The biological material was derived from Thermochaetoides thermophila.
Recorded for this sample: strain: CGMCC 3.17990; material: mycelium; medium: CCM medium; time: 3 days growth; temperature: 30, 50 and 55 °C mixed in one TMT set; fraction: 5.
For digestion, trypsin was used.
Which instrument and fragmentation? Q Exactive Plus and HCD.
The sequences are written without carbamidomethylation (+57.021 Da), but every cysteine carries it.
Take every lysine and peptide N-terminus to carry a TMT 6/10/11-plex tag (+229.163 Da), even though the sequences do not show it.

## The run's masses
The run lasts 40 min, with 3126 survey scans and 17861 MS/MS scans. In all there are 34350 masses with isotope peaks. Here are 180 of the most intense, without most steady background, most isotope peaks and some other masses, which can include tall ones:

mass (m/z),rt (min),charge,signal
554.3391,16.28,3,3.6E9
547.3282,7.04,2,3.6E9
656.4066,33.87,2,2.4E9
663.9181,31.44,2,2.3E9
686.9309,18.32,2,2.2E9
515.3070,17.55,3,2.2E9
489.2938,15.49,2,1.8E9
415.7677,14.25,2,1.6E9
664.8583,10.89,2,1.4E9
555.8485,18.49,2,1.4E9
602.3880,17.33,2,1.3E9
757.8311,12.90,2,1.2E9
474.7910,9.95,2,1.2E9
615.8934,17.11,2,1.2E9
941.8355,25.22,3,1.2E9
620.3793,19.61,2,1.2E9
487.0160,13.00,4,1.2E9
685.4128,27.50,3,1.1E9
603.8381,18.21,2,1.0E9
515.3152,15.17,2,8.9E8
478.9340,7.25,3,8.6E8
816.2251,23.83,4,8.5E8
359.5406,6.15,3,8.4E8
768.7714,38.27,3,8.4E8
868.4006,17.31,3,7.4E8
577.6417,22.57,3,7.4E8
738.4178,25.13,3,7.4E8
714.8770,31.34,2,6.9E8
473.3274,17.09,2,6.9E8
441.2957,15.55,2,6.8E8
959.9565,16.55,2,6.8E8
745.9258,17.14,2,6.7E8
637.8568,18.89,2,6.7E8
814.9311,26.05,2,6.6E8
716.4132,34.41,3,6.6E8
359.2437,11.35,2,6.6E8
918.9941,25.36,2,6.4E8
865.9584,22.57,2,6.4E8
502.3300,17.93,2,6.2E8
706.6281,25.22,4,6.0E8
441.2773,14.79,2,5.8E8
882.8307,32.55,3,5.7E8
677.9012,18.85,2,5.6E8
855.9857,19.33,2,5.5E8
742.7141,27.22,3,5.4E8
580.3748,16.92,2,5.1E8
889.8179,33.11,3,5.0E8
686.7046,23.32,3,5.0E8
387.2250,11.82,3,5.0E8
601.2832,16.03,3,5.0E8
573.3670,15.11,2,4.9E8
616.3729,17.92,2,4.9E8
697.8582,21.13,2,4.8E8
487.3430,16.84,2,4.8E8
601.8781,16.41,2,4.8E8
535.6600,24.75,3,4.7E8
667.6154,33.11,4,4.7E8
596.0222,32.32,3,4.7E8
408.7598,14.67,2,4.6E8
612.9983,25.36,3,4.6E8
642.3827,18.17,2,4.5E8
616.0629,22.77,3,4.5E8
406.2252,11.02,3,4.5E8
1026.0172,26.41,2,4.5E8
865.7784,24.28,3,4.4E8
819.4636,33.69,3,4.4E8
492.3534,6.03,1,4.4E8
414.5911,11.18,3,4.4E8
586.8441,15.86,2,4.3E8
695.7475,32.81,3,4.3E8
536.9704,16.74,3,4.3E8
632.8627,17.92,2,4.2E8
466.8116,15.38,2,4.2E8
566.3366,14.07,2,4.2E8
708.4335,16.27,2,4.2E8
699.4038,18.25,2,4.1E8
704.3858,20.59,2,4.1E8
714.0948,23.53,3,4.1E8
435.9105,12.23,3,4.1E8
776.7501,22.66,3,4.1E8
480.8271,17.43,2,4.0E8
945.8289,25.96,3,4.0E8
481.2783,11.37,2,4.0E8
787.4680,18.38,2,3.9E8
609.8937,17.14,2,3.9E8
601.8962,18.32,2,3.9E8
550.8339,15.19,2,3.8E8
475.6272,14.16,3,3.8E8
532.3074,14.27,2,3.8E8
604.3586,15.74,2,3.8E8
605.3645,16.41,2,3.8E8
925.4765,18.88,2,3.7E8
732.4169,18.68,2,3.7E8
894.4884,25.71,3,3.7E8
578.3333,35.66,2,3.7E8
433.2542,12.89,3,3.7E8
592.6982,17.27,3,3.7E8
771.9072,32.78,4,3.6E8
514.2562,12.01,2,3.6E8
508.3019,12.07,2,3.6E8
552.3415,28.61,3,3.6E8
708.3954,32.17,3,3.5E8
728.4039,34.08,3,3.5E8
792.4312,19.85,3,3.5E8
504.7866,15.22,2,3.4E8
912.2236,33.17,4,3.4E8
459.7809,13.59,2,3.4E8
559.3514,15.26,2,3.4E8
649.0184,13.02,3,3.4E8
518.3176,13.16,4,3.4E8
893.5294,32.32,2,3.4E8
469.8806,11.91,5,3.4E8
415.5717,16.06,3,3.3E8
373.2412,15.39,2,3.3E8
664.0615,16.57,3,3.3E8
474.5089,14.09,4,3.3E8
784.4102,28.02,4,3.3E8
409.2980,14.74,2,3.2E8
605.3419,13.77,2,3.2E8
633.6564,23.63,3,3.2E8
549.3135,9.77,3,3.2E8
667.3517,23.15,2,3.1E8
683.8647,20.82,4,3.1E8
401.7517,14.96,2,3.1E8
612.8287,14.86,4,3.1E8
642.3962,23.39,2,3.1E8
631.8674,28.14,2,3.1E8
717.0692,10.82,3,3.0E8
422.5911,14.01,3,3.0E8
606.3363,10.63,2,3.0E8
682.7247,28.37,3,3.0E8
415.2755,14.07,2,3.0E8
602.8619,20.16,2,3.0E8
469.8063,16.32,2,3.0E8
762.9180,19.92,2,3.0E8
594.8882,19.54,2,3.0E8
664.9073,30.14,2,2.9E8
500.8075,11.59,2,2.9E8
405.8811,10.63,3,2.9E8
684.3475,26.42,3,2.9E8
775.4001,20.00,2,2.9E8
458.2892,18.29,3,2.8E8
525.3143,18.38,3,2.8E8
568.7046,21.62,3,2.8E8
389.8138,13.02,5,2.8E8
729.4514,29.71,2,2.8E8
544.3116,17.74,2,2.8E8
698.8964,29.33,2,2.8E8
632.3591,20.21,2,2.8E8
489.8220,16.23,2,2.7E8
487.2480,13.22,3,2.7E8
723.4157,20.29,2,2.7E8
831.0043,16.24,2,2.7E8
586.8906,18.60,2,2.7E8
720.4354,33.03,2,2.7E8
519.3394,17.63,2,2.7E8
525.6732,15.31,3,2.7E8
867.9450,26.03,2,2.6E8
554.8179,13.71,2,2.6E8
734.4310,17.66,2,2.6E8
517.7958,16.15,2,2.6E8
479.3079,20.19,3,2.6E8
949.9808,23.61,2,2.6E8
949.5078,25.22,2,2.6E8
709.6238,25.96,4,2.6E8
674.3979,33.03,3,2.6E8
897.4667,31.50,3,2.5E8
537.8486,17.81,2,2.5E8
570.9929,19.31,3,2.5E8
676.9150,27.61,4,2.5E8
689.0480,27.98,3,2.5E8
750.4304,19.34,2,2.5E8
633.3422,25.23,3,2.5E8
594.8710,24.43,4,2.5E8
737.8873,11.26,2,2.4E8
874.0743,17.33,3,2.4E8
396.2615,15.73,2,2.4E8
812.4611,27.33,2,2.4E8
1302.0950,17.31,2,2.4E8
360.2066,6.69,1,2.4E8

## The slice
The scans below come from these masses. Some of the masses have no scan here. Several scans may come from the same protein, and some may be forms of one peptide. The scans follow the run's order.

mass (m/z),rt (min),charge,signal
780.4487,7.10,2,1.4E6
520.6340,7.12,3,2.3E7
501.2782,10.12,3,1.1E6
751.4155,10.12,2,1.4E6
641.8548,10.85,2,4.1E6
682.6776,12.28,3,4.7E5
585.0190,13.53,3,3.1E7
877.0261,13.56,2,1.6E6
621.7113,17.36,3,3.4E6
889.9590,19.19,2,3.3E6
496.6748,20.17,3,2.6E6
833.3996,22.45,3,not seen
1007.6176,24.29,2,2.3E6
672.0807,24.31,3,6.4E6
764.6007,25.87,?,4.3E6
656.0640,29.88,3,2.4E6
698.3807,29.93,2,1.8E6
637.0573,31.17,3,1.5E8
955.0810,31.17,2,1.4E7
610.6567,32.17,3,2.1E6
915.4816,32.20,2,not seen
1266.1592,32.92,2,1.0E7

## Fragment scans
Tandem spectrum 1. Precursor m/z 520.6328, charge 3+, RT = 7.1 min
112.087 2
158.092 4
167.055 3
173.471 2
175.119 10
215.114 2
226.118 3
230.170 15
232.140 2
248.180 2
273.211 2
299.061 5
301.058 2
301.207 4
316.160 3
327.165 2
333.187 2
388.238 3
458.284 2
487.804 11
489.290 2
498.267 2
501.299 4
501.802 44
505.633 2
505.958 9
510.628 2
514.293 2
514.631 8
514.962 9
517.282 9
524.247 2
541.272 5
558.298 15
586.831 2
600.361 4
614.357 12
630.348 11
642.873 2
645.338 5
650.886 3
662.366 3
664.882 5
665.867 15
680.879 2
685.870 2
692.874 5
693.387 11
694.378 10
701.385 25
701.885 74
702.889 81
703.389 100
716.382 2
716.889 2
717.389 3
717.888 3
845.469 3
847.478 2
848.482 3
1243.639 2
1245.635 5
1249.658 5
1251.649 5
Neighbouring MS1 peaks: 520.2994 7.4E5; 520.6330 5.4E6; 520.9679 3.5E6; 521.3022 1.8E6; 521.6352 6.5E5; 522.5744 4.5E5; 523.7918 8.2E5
Suggested sequence: ASEQKPQTGR
Estimated confidence: 99%
Source protein: Uncharacterized protein (CTHT_0032500, G0S574, Chaetomium thermophilum)
Marked peaks: 175.119: y1; 232.140: y2; 333.187: y3; 558.298: y5; 458.284: y6++; 586.831: y8++; 630.348: y9++; 301.207: b1; 388.238: b2; 517.282: b3; 645.338: b4; 501.802: b5++; 614.357: b7++; 664.882: b8++; 693.387: b9++; 158.092: y1-NH3; 215.114: y2-NH3; 316.160: y3-NH3; 541.272: y5-NH3; 273.211: a1; 489.290: a3; 514.631: parent-H2O+++; 514.962: parent-NH3+++; 327.165: internal PQT; 112.087: R-NH3 immonium; 230.170: whole tag

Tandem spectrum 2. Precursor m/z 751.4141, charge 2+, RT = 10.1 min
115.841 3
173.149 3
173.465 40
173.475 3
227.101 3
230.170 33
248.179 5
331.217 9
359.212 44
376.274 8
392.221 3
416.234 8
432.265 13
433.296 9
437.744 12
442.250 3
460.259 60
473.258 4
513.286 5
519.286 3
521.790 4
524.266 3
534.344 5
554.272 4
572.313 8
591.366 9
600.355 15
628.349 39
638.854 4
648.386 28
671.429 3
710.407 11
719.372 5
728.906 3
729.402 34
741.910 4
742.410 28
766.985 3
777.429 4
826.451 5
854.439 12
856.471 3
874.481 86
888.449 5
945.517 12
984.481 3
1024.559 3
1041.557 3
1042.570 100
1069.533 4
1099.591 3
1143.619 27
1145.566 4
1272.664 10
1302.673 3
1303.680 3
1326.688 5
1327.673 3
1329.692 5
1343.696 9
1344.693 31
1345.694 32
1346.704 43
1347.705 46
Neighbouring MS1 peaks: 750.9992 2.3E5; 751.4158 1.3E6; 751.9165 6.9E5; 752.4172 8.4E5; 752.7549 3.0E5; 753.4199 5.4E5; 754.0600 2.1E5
Suggested sequence: ETPAPEGGTGK
Estimated confidence: 99%
Source protein: Chromatin modification-related protein (CTHT_0006750, G0RYH9, Chaetomium thermophilum)
Marked peaks: 376.274: y1; 433.296: y2; 534.344: y3; 591.366: y4; 648.386: y5; 777.429: y6; 874.481: y7; 437.744: y7++; 945.517: y8; 473.258: y8++; 1042.570: y9; 521.790: y9++; 1143.619: y10; 572.313: y10++; 359.212: b1; 460.259: b2; 628.349: b4; 854.439: b6; 1069.533: b9; 856.471: y7-H2O; 1024.559: y9-H2O; 442.250: b2-H2O; 331.217: a1; 432.265: a2; 600.355: a4; 826.451: a6; 742.410: parent-H2O++; 227.101: internal PE; 230.170: whole tag

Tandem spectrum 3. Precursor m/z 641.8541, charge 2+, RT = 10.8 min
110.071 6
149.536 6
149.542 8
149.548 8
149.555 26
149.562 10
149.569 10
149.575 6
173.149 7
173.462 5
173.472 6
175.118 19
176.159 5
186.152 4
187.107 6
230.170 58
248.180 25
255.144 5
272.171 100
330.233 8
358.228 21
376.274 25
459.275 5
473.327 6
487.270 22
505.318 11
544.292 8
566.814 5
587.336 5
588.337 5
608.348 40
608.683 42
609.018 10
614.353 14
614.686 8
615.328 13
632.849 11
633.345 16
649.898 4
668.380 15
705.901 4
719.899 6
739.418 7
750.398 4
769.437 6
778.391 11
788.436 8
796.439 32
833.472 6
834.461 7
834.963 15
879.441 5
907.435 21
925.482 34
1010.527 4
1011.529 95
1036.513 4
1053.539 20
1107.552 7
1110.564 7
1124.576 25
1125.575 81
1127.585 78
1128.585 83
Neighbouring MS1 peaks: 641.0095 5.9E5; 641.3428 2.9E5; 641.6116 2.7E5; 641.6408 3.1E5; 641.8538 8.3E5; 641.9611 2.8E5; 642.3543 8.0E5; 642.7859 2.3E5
Suggested sequence: QEGAYEK
Estimated confidence: 99%
Source protein: Ubiquitin carboxyl-terminal hydrolase (CTHT_0067960, G0SGY0, Chaetomium thermophilum)
Marked peaks: 376.274: y1; 505.318: y2; 668.380: y3; 739.418: y4; 796.439: y5; 925.482: y6; 358.228: b1; 487.270: b2; 544.292: b3; 615.328: b4; 778.391: b5; 907.435: b6; 330.233: a1; 459.275: a2; 587.336: a4; 750.398: a5; 879.441: a6; 632.849: parent-H2O++; 633.345: parent-NH3++; 230.170: whole tag

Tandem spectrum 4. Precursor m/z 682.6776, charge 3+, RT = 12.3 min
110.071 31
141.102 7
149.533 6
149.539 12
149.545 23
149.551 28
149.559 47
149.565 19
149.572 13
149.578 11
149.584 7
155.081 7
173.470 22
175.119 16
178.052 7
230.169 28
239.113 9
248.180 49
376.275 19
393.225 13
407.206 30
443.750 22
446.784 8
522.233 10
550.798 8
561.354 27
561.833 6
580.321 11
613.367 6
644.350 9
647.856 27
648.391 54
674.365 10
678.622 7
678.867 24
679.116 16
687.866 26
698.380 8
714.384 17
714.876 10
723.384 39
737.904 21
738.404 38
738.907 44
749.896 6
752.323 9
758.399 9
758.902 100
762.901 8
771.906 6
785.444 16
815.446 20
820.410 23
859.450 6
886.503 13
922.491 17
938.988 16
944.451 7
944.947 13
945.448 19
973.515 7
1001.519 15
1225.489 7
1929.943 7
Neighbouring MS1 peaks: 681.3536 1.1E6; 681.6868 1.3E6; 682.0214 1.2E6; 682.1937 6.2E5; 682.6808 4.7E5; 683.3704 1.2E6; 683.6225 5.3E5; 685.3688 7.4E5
Suggested sequence: KYAATEGDTEN[+0.9840]MTR
Estimated confidence: 85%
Also possible: anything else [15%]
Source protein: Proteasome subunit beta (CTHT_0003730, G0RZP8, Chaetomium thermophilum)
Marked peaks: 175.119: y1; 407.206: y3; 522.233: y4; 752.323: y6; 1225.489: y11; 446.784: b4++; 561.833: b6++; 647.856: b8++; 698.380: b9++; 762.901: b10++; 820.410: b11++; 230.169: whole tag

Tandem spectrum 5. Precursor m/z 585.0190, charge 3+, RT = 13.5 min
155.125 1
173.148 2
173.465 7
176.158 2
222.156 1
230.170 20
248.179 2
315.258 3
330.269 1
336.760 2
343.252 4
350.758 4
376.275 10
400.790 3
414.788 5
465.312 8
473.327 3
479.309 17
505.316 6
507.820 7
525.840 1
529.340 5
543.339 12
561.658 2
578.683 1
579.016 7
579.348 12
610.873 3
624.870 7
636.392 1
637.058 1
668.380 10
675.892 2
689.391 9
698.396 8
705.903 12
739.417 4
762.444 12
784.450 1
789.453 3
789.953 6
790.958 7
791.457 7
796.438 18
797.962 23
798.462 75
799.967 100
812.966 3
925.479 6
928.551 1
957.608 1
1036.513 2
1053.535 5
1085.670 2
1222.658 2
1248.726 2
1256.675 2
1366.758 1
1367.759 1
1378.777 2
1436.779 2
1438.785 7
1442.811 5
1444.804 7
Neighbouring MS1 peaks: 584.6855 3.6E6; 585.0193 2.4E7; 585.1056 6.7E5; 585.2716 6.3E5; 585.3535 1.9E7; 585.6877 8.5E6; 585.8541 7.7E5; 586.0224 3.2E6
Compared with scan 3, the neutral mass is about 470.34 Da heavier. Recurring here: scan 3's y1, y2, y3, y4, y5 and y6. Shifted by that mass: scan 3's b2 to 957.608 (b4 here), b4 to 1085.670 (b6 here), b5 to 1248.726 (b7 here).
Suggested sequence: LKQEGAYEK
Estimated confidence: 99%
Source protein: Ubiquitin carboxyl-terminal hydrolase (CTHT_0067960, G0SGY0, Chaetomium thermophilum)
Marked peaks: 376.275: y1; 505.316: y2; 668.380: y3; 739.417: y4; 796.438: y5; 925.479: y6; 1053.535: y7; 705.903: y8++; 343.252: b1; 350.758: b2++; 414.788: b3++; 957.608: b4; 479.309: b4++; 507.820: b5++; 1085.670: b6; 543.339: b6++; 1248.726: b7; 624.870: b7++; 689.391: b8++; 1036.513: y7-NH3; 315.258: a1; 579.016: parent-H2O+++; 579.348: parent-NH3+++; 230.170: whole tag

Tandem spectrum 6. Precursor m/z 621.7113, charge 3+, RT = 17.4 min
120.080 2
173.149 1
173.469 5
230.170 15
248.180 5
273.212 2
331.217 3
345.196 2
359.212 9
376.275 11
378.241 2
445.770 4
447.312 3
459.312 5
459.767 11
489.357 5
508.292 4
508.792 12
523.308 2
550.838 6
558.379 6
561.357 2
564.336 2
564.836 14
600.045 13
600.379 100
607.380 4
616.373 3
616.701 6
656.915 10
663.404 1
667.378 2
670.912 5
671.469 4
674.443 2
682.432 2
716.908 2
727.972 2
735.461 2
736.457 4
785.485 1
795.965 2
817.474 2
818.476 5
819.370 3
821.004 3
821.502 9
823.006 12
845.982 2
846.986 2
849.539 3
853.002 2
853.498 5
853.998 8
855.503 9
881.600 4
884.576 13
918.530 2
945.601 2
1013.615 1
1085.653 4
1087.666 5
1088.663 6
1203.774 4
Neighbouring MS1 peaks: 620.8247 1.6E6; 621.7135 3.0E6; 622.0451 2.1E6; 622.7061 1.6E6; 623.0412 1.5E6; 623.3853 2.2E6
Suggested sequence: DSKEPLIVM[+15.9949]K
Estimated confidence: 90%
Source protein: Uncharacterized protein (CTHT_0032500, G0S574, Chaetomium thermophilum)
Marked peaks: 376.275: y1; 523.308: y2; 735.461: y4; 945.601: y6; 345.196: b1; 918.530: b4; 459.767: b4++; 508.292: b5++; 564.836: b6++; 670.912: b8++; 459.312: y2-CH4SO; 558.379: y3-CH4SO; 881.600: y6-CH4SO; 600.379: parent-CH4SO+++; 230.170: whole tag

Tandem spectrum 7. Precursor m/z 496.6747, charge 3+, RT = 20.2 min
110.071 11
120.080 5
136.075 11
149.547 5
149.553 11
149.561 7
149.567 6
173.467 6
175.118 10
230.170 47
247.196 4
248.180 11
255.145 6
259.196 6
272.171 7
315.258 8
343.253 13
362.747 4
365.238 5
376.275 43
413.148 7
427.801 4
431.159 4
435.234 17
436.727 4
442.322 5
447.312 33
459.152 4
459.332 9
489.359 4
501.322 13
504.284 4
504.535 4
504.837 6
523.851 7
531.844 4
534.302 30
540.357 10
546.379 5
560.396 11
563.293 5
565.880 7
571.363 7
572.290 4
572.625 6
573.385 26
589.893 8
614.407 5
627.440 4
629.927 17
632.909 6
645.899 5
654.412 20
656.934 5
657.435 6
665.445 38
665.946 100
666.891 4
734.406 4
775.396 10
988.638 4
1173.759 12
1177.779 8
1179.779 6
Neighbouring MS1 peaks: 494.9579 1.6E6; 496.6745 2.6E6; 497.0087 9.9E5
Suggested sequence: LVEKALK
Estimated confidence: 60%
Also possible: LLDKIAK [25%]
Different peptides fit this precursor.
Marked peaks, taking the likeliest candidate: 376.275: y1; 489.359: y2; 560.396: y3; 459.332: y4++; 523.851: y5++; 573.385: y6++; 343.253: b1; 442.322: b2; 571.363: b3; 315.258: a1; 230.170: whole tag

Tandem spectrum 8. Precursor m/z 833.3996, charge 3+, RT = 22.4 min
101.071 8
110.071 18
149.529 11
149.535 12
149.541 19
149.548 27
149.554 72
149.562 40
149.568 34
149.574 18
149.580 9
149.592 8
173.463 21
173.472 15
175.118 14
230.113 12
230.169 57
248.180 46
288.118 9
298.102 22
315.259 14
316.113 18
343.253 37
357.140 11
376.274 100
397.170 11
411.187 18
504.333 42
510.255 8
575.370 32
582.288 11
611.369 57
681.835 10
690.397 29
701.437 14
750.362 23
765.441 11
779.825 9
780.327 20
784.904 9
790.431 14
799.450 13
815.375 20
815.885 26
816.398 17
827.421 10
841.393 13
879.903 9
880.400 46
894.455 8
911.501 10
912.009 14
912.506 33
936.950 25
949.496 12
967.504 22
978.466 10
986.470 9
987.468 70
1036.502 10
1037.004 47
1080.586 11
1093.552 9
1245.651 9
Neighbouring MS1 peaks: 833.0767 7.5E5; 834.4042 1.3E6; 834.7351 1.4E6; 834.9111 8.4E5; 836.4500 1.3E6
Suggested sequence: not identified

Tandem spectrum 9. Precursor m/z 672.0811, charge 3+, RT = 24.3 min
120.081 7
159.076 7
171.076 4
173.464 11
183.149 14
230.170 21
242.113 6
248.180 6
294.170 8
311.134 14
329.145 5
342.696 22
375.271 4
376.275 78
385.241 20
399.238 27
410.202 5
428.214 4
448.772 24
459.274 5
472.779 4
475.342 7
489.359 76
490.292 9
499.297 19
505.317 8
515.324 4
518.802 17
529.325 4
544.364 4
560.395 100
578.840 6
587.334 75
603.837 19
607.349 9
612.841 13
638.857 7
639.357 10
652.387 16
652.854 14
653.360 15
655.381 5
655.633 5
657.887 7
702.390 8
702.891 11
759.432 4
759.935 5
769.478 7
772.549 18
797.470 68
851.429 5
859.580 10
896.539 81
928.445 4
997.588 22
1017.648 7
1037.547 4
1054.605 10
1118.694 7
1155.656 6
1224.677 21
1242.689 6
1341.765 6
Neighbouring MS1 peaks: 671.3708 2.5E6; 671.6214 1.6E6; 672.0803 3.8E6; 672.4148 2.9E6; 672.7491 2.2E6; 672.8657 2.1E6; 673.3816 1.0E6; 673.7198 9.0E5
Suggested sequence: TQQPIVTGTSVIAIK
Estimated confidence: 99%
Source protein: Proteasome subunit beta (CTHT_0003730, G0RZP8, Chaetomium thermophilum)
Marked peaks: 376.275: y1; 489.359: y2; 560.395: y3; 772.549: y5; 859.580: y6; 1017.648: y8; 1118.694: y9; 459.274: b2; 587.334: b3; 797.470: b5; 896.539: b6; 997.588: b7; 1054.605: b8; 1155.656: b9; 1242.689: b10; 1341.765: b11; 769.478: y13-H2O++; 1224.677: b10-H2O; 159.076: internal TG; 230.170: whole tag

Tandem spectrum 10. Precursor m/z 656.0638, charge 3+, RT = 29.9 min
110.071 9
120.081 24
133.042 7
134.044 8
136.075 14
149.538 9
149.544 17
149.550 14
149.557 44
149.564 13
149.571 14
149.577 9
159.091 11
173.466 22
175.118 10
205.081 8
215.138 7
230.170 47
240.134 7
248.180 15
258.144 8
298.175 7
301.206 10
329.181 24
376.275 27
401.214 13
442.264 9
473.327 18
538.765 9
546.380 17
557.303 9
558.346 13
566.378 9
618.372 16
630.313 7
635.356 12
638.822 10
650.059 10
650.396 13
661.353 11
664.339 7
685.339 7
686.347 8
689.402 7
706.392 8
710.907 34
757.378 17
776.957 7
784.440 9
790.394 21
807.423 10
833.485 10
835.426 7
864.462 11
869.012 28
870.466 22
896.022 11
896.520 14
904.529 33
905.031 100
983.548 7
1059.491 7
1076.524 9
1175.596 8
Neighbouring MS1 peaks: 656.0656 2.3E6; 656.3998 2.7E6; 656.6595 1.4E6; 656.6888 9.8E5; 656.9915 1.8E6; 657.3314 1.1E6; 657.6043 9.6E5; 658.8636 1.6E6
Suggested sequence: unknown

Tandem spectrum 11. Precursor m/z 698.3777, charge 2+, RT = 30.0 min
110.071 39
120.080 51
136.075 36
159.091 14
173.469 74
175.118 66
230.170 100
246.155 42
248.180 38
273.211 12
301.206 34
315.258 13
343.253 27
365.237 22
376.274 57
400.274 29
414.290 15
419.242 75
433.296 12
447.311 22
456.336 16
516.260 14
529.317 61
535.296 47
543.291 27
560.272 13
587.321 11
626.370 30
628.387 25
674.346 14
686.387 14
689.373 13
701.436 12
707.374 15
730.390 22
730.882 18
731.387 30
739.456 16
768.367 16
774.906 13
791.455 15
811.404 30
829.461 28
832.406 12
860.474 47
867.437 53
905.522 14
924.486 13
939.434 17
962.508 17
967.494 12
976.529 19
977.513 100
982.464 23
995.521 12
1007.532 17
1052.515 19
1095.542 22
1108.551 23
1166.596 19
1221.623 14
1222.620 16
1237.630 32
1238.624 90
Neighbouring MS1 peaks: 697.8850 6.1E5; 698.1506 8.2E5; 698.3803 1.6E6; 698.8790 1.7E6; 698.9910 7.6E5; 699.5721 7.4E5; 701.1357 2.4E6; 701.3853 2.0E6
Suggested sequence: ALDVYADMLR
Estimated confidence: 99%
Source protein: Tetratricopeptide repeat domain-containing protein (CTHT_0031070, G0S484, Chaetomium thermophilum)
Marked peaks: 175.118: y1; 419.242: y3; 768.367: y6; 867.437: y7; 982.464: y8; 1095.542: y9; 301.206: b1; 414.290: b2; 529.317: b3; 628.387: b4; 791.455: b5; 977.513: b7; 1108.551: b8; 516.260: y4-H2O; 273.211: a1; 689.373: parent-H2O++; 136.075: Y immonium; 230.170: whole tag

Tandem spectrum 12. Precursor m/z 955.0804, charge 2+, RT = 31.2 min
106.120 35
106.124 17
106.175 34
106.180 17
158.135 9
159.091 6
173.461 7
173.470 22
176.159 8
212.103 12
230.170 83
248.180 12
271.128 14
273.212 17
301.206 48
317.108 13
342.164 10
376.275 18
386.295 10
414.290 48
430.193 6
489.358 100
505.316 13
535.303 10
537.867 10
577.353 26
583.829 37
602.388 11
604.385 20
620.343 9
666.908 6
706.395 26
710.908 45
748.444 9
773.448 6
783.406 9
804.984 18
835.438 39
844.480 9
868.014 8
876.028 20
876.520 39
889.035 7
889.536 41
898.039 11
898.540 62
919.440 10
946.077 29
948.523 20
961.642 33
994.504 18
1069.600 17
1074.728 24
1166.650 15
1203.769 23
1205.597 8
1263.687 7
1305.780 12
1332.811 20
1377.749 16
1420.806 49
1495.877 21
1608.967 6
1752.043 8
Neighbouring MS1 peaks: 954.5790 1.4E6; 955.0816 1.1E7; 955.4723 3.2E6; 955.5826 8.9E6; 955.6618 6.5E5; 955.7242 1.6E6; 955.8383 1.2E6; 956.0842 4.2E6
Suggested sequence: ALYEEIKDKL
Estimated confidence: 99%
Source protein: Adenosine 5'-monophosphoramidase HNT1 (CTHT_0017560, G0S2K6, Chaetomium thermophilum)
Marked peaks: 489.358: y2; 604.385: y3; 961.642: y4; 1074.728: y5; 537.867: y5++; 1203.769: y6; 602.388: y6++; 1332.811: y7; 666.908: y7++; 1495.877: y8; 748.444: y8++; 1608.967: y9; 804.984: y9++; 301.206: b1; 414.290: b2; 577.353: b3; 706.395: b4; 835.438: b5; 948.523: b6; 1305.780: b7; 1420.806: b8; 710.908: b8++; 889.536: b9++; 273.212: a1; 386.295: a2; 946.077: parent-H2O++; 230.170: whole tag

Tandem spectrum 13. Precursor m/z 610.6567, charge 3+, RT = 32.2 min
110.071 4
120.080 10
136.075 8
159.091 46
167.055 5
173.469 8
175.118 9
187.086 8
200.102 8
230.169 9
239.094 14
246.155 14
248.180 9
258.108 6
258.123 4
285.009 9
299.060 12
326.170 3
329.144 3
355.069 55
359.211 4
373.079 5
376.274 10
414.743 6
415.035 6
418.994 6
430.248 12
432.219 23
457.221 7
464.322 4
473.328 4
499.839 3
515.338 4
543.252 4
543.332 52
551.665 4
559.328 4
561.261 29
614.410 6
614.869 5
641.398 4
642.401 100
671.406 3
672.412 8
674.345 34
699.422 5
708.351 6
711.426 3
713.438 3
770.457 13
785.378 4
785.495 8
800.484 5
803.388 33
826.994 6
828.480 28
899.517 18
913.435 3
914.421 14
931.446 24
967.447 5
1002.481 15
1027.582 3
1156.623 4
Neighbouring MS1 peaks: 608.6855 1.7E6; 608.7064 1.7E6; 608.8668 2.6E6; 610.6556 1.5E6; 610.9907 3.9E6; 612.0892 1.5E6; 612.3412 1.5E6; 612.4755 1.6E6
Suggested sequence: EALVWAQEIEGEAR
Estimated confidence: 99%
Source protein: Tetratricopeptide repeat domain-containing protein (CTHT_0031070, G0S484, Chaetomium thermophilum)
Marked peaks: 175.118: y1; 246.155: y2; 432.219: y4; 561.261: y5; 674.345: y6; 803.388: y7; 931.446: y8; 1002.481: y9; 359.211: b1; 430.248: b2; 543.332: b3; 642.401: b4; 828.480: b5; 899.517: b6; 1027.582: b7; 1156.623: b8; 543.252: y5-H2O; 785.378: y7-H2O; 913.435: y8-H2O; 914.421: y8-NH3; 457.221: y8-H2O++; 515.338: a3; 614.410: a4; 800.484: a5; 200.102: internal AQ; 258.108: internal QE; 258.123: internal WA; 329.144: internal AQE; 159.091: W immonium; 230.169: whole tag

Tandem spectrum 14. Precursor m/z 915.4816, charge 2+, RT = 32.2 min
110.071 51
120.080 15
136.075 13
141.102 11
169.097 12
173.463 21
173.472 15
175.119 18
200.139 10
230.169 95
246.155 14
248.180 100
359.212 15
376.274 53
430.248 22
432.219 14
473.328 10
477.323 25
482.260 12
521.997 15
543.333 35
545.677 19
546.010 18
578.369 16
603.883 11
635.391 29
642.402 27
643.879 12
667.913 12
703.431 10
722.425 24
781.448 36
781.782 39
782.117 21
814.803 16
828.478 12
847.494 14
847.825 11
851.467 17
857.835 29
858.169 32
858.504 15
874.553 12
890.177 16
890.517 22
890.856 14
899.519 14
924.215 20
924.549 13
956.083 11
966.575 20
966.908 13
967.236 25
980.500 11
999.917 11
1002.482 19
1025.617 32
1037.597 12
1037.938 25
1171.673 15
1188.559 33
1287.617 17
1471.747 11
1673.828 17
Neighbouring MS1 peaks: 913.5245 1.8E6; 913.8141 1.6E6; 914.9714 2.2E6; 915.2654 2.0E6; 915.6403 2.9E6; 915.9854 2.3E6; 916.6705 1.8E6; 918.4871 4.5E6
The same neutral mass as scan 13, at another charge and at about the same time. Recurring here: scan 13's b3, b4, b5, b6, y1, y2, y4 and y9.
Suggested sequence: EALVWAQEIEGEAR
Estimated confidence: 99%
Source protein: Tetratricopeptide repeat domain-containing protein (CTHT_0031070, G0S484, Chaetomium thermophilum)
Marked peaks: 175.119: y1; 246.155: y2; 432.219: y4; 1002.482: y9; 1188.559: y10; 1287.617: y11; 1471.747: y13; 359.212: b1; 430.248: b2; 543.333: b3; 642.402: b4; 828.478: b5; 899.519: b6; 230.169: whole tag

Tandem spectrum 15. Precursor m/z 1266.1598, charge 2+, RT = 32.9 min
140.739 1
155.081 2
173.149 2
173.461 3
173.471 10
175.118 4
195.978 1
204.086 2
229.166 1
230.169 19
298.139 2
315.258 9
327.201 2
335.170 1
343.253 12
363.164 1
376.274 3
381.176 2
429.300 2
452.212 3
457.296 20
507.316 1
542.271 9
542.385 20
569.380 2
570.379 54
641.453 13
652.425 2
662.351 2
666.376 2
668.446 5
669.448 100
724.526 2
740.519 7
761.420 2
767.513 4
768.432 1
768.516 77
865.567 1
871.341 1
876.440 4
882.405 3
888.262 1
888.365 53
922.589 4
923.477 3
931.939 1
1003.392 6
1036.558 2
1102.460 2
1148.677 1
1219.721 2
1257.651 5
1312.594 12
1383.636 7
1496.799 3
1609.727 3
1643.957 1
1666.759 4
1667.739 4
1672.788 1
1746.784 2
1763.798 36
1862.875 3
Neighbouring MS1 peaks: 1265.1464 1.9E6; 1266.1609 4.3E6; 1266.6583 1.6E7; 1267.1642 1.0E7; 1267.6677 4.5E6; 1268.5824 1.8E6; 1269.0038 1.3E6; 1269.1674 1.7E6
Suggested sequence: INLVVPGPEAPLVDGCEGYFR
Estimated confidence: 99%
Source protein: Putative bifunctional purine biosynthetic protein (CTHT_0070180, G0SHI9, Chaetomium thermophilum)
Marked peaks: 175.118: y1; 542.271: y4; 888.365: y7; 1003.392: y8; 1102.460: y9; 1312.594: y11; 1383.636: y12; 1609.727: y14; 1666.759: y15; 1763.798: y16; 882.405: y16++; 1862.875: y17; 931.939: y17++; 343.253: b1; 457.296: b2; 570.379: b3; 669.448: b4; 768.516: b5; 865.567: b6; 922.589: b7; 1148.677: b9; 1219.721: b10; 1643.957: b14; 871.341: y7-NH3; 1746.784: y16-NH3; 652.425: b4-NH3; 315.258: a1; 429.300: a2; 542.385: a3; 641.453: a4; 740.519: a5; 1257.651: parent-NH3++; 155.081: internal PG; 298.139: internal PEA; 327.201: internal NLV; 381.176: internal PGPE; 452.212: internal PGPEA; 230.169: whole tag

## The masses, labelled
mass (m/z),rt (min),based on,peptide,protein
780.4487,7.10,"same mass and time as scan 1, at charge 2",ASEQKPQTGR,Uncharacterized protein (G0S574)
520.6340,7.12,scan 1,ASEQKPQTGR,Uncharacterized protein (G0S574)
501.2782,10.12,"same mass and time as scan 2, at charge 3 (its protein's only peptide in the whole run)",ETPAPEGGTGK,Chromatin modification-related protein (G0RYH9) (rests on one peptide)
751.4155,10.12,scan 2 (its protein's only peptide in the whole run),ETPAPEGGTGK,Chromatin modification-related protein (G0RYH9) (rests on one peptide)
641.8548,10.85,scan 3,QEGAYEK,Ubiquitin carboxyl-terminal hydrolase (G0SGY0)
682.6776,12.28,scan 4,KYAATEGDTEN[+0.9840]MTR,Proteasome subunit beta (G0RZP8)
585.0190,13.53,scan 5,LKQEGAYEK,Ubiquitin carboxyl-terminal hydrolase (G0SGY0)
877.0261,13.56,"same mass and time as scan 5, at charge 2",LKQEGAYEK,Ubiquitin carboxyl-terminal hydrolase (G0SGY0)
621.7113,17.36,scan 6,DSKEPLIVM[+15.9949]K,Uncharacterized protein (G0S574)
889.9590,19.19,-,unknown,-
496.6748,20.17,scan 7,LVEKALK (uncertain),-
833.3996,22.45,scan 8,unknown,-
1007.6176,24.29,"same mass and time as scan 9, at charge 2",TQQPIVTGTSVIAIK,Proteasome subunit beta (G0RZP8)
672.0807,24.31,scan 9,TQQPIVTGTSVIAIK,Proteasome subunit beta (G0RZP8)
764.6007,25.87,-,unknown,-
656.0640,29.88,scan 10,unknown,-
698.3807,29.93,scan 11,ALDVYADMLR,Tetratricopeptide repeat domain-containing protein (G0S484)
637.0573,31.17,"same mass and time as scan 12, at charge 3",ALYEEIKDKL,Adenosine 5'-monophosphoramidase HNT1 (G0S2K6)
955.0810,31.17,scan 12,ALYEEIKDKL,Adenosine 5'-monophosphoramidase HNT1 (G0S2K6)
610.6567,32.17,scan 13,EALVWAQEIEGEAR,Tetratricopeptide repeat domain-containing protein (G0S484)
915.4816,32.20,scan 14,EALVWAQEIEGEAR,Tetratricopeptide repeat domain-containing protein (G0S484)
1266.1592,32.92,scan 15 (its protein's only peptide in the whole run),INLVVPGPEAPLVDGCEGYFR,Putative bifunctional purine biosynthetic protein (G0SHI9) (rests on one peptide)

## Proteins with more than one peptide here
- Scans 1 and 6: 2 peptides of Uncharacterized protein (CTHT_0032500, G0S574, Chaetomium thermophilum). These scans cover residues 57-66 and 249-258 of its 408 residues.
- Scans 3 and 5: 2 peptides of Ubiquitin carboxyl-terminal hydrolase (CTHT_0067960, G0SGY0, Chaetomium thermophilum). These scans cover residues 293-301 of its 332 residues.
- Scans 4 and 9: 2 peptides of Proteasome subunit beta (CTHT_0003730, G0RZP8, Chaetomium thermophilum). These scans cover residues 33-47 and 193-206 of its 285 residues.
- Scans 11, 13 and 14: 2 peptides of Tetratricopeptide repeat domain-containing protein (CTHT_0031070, G0S484, Chaetomium thermophilum). These scans cover residues 315-324 and 548-561 of its 1200 residues.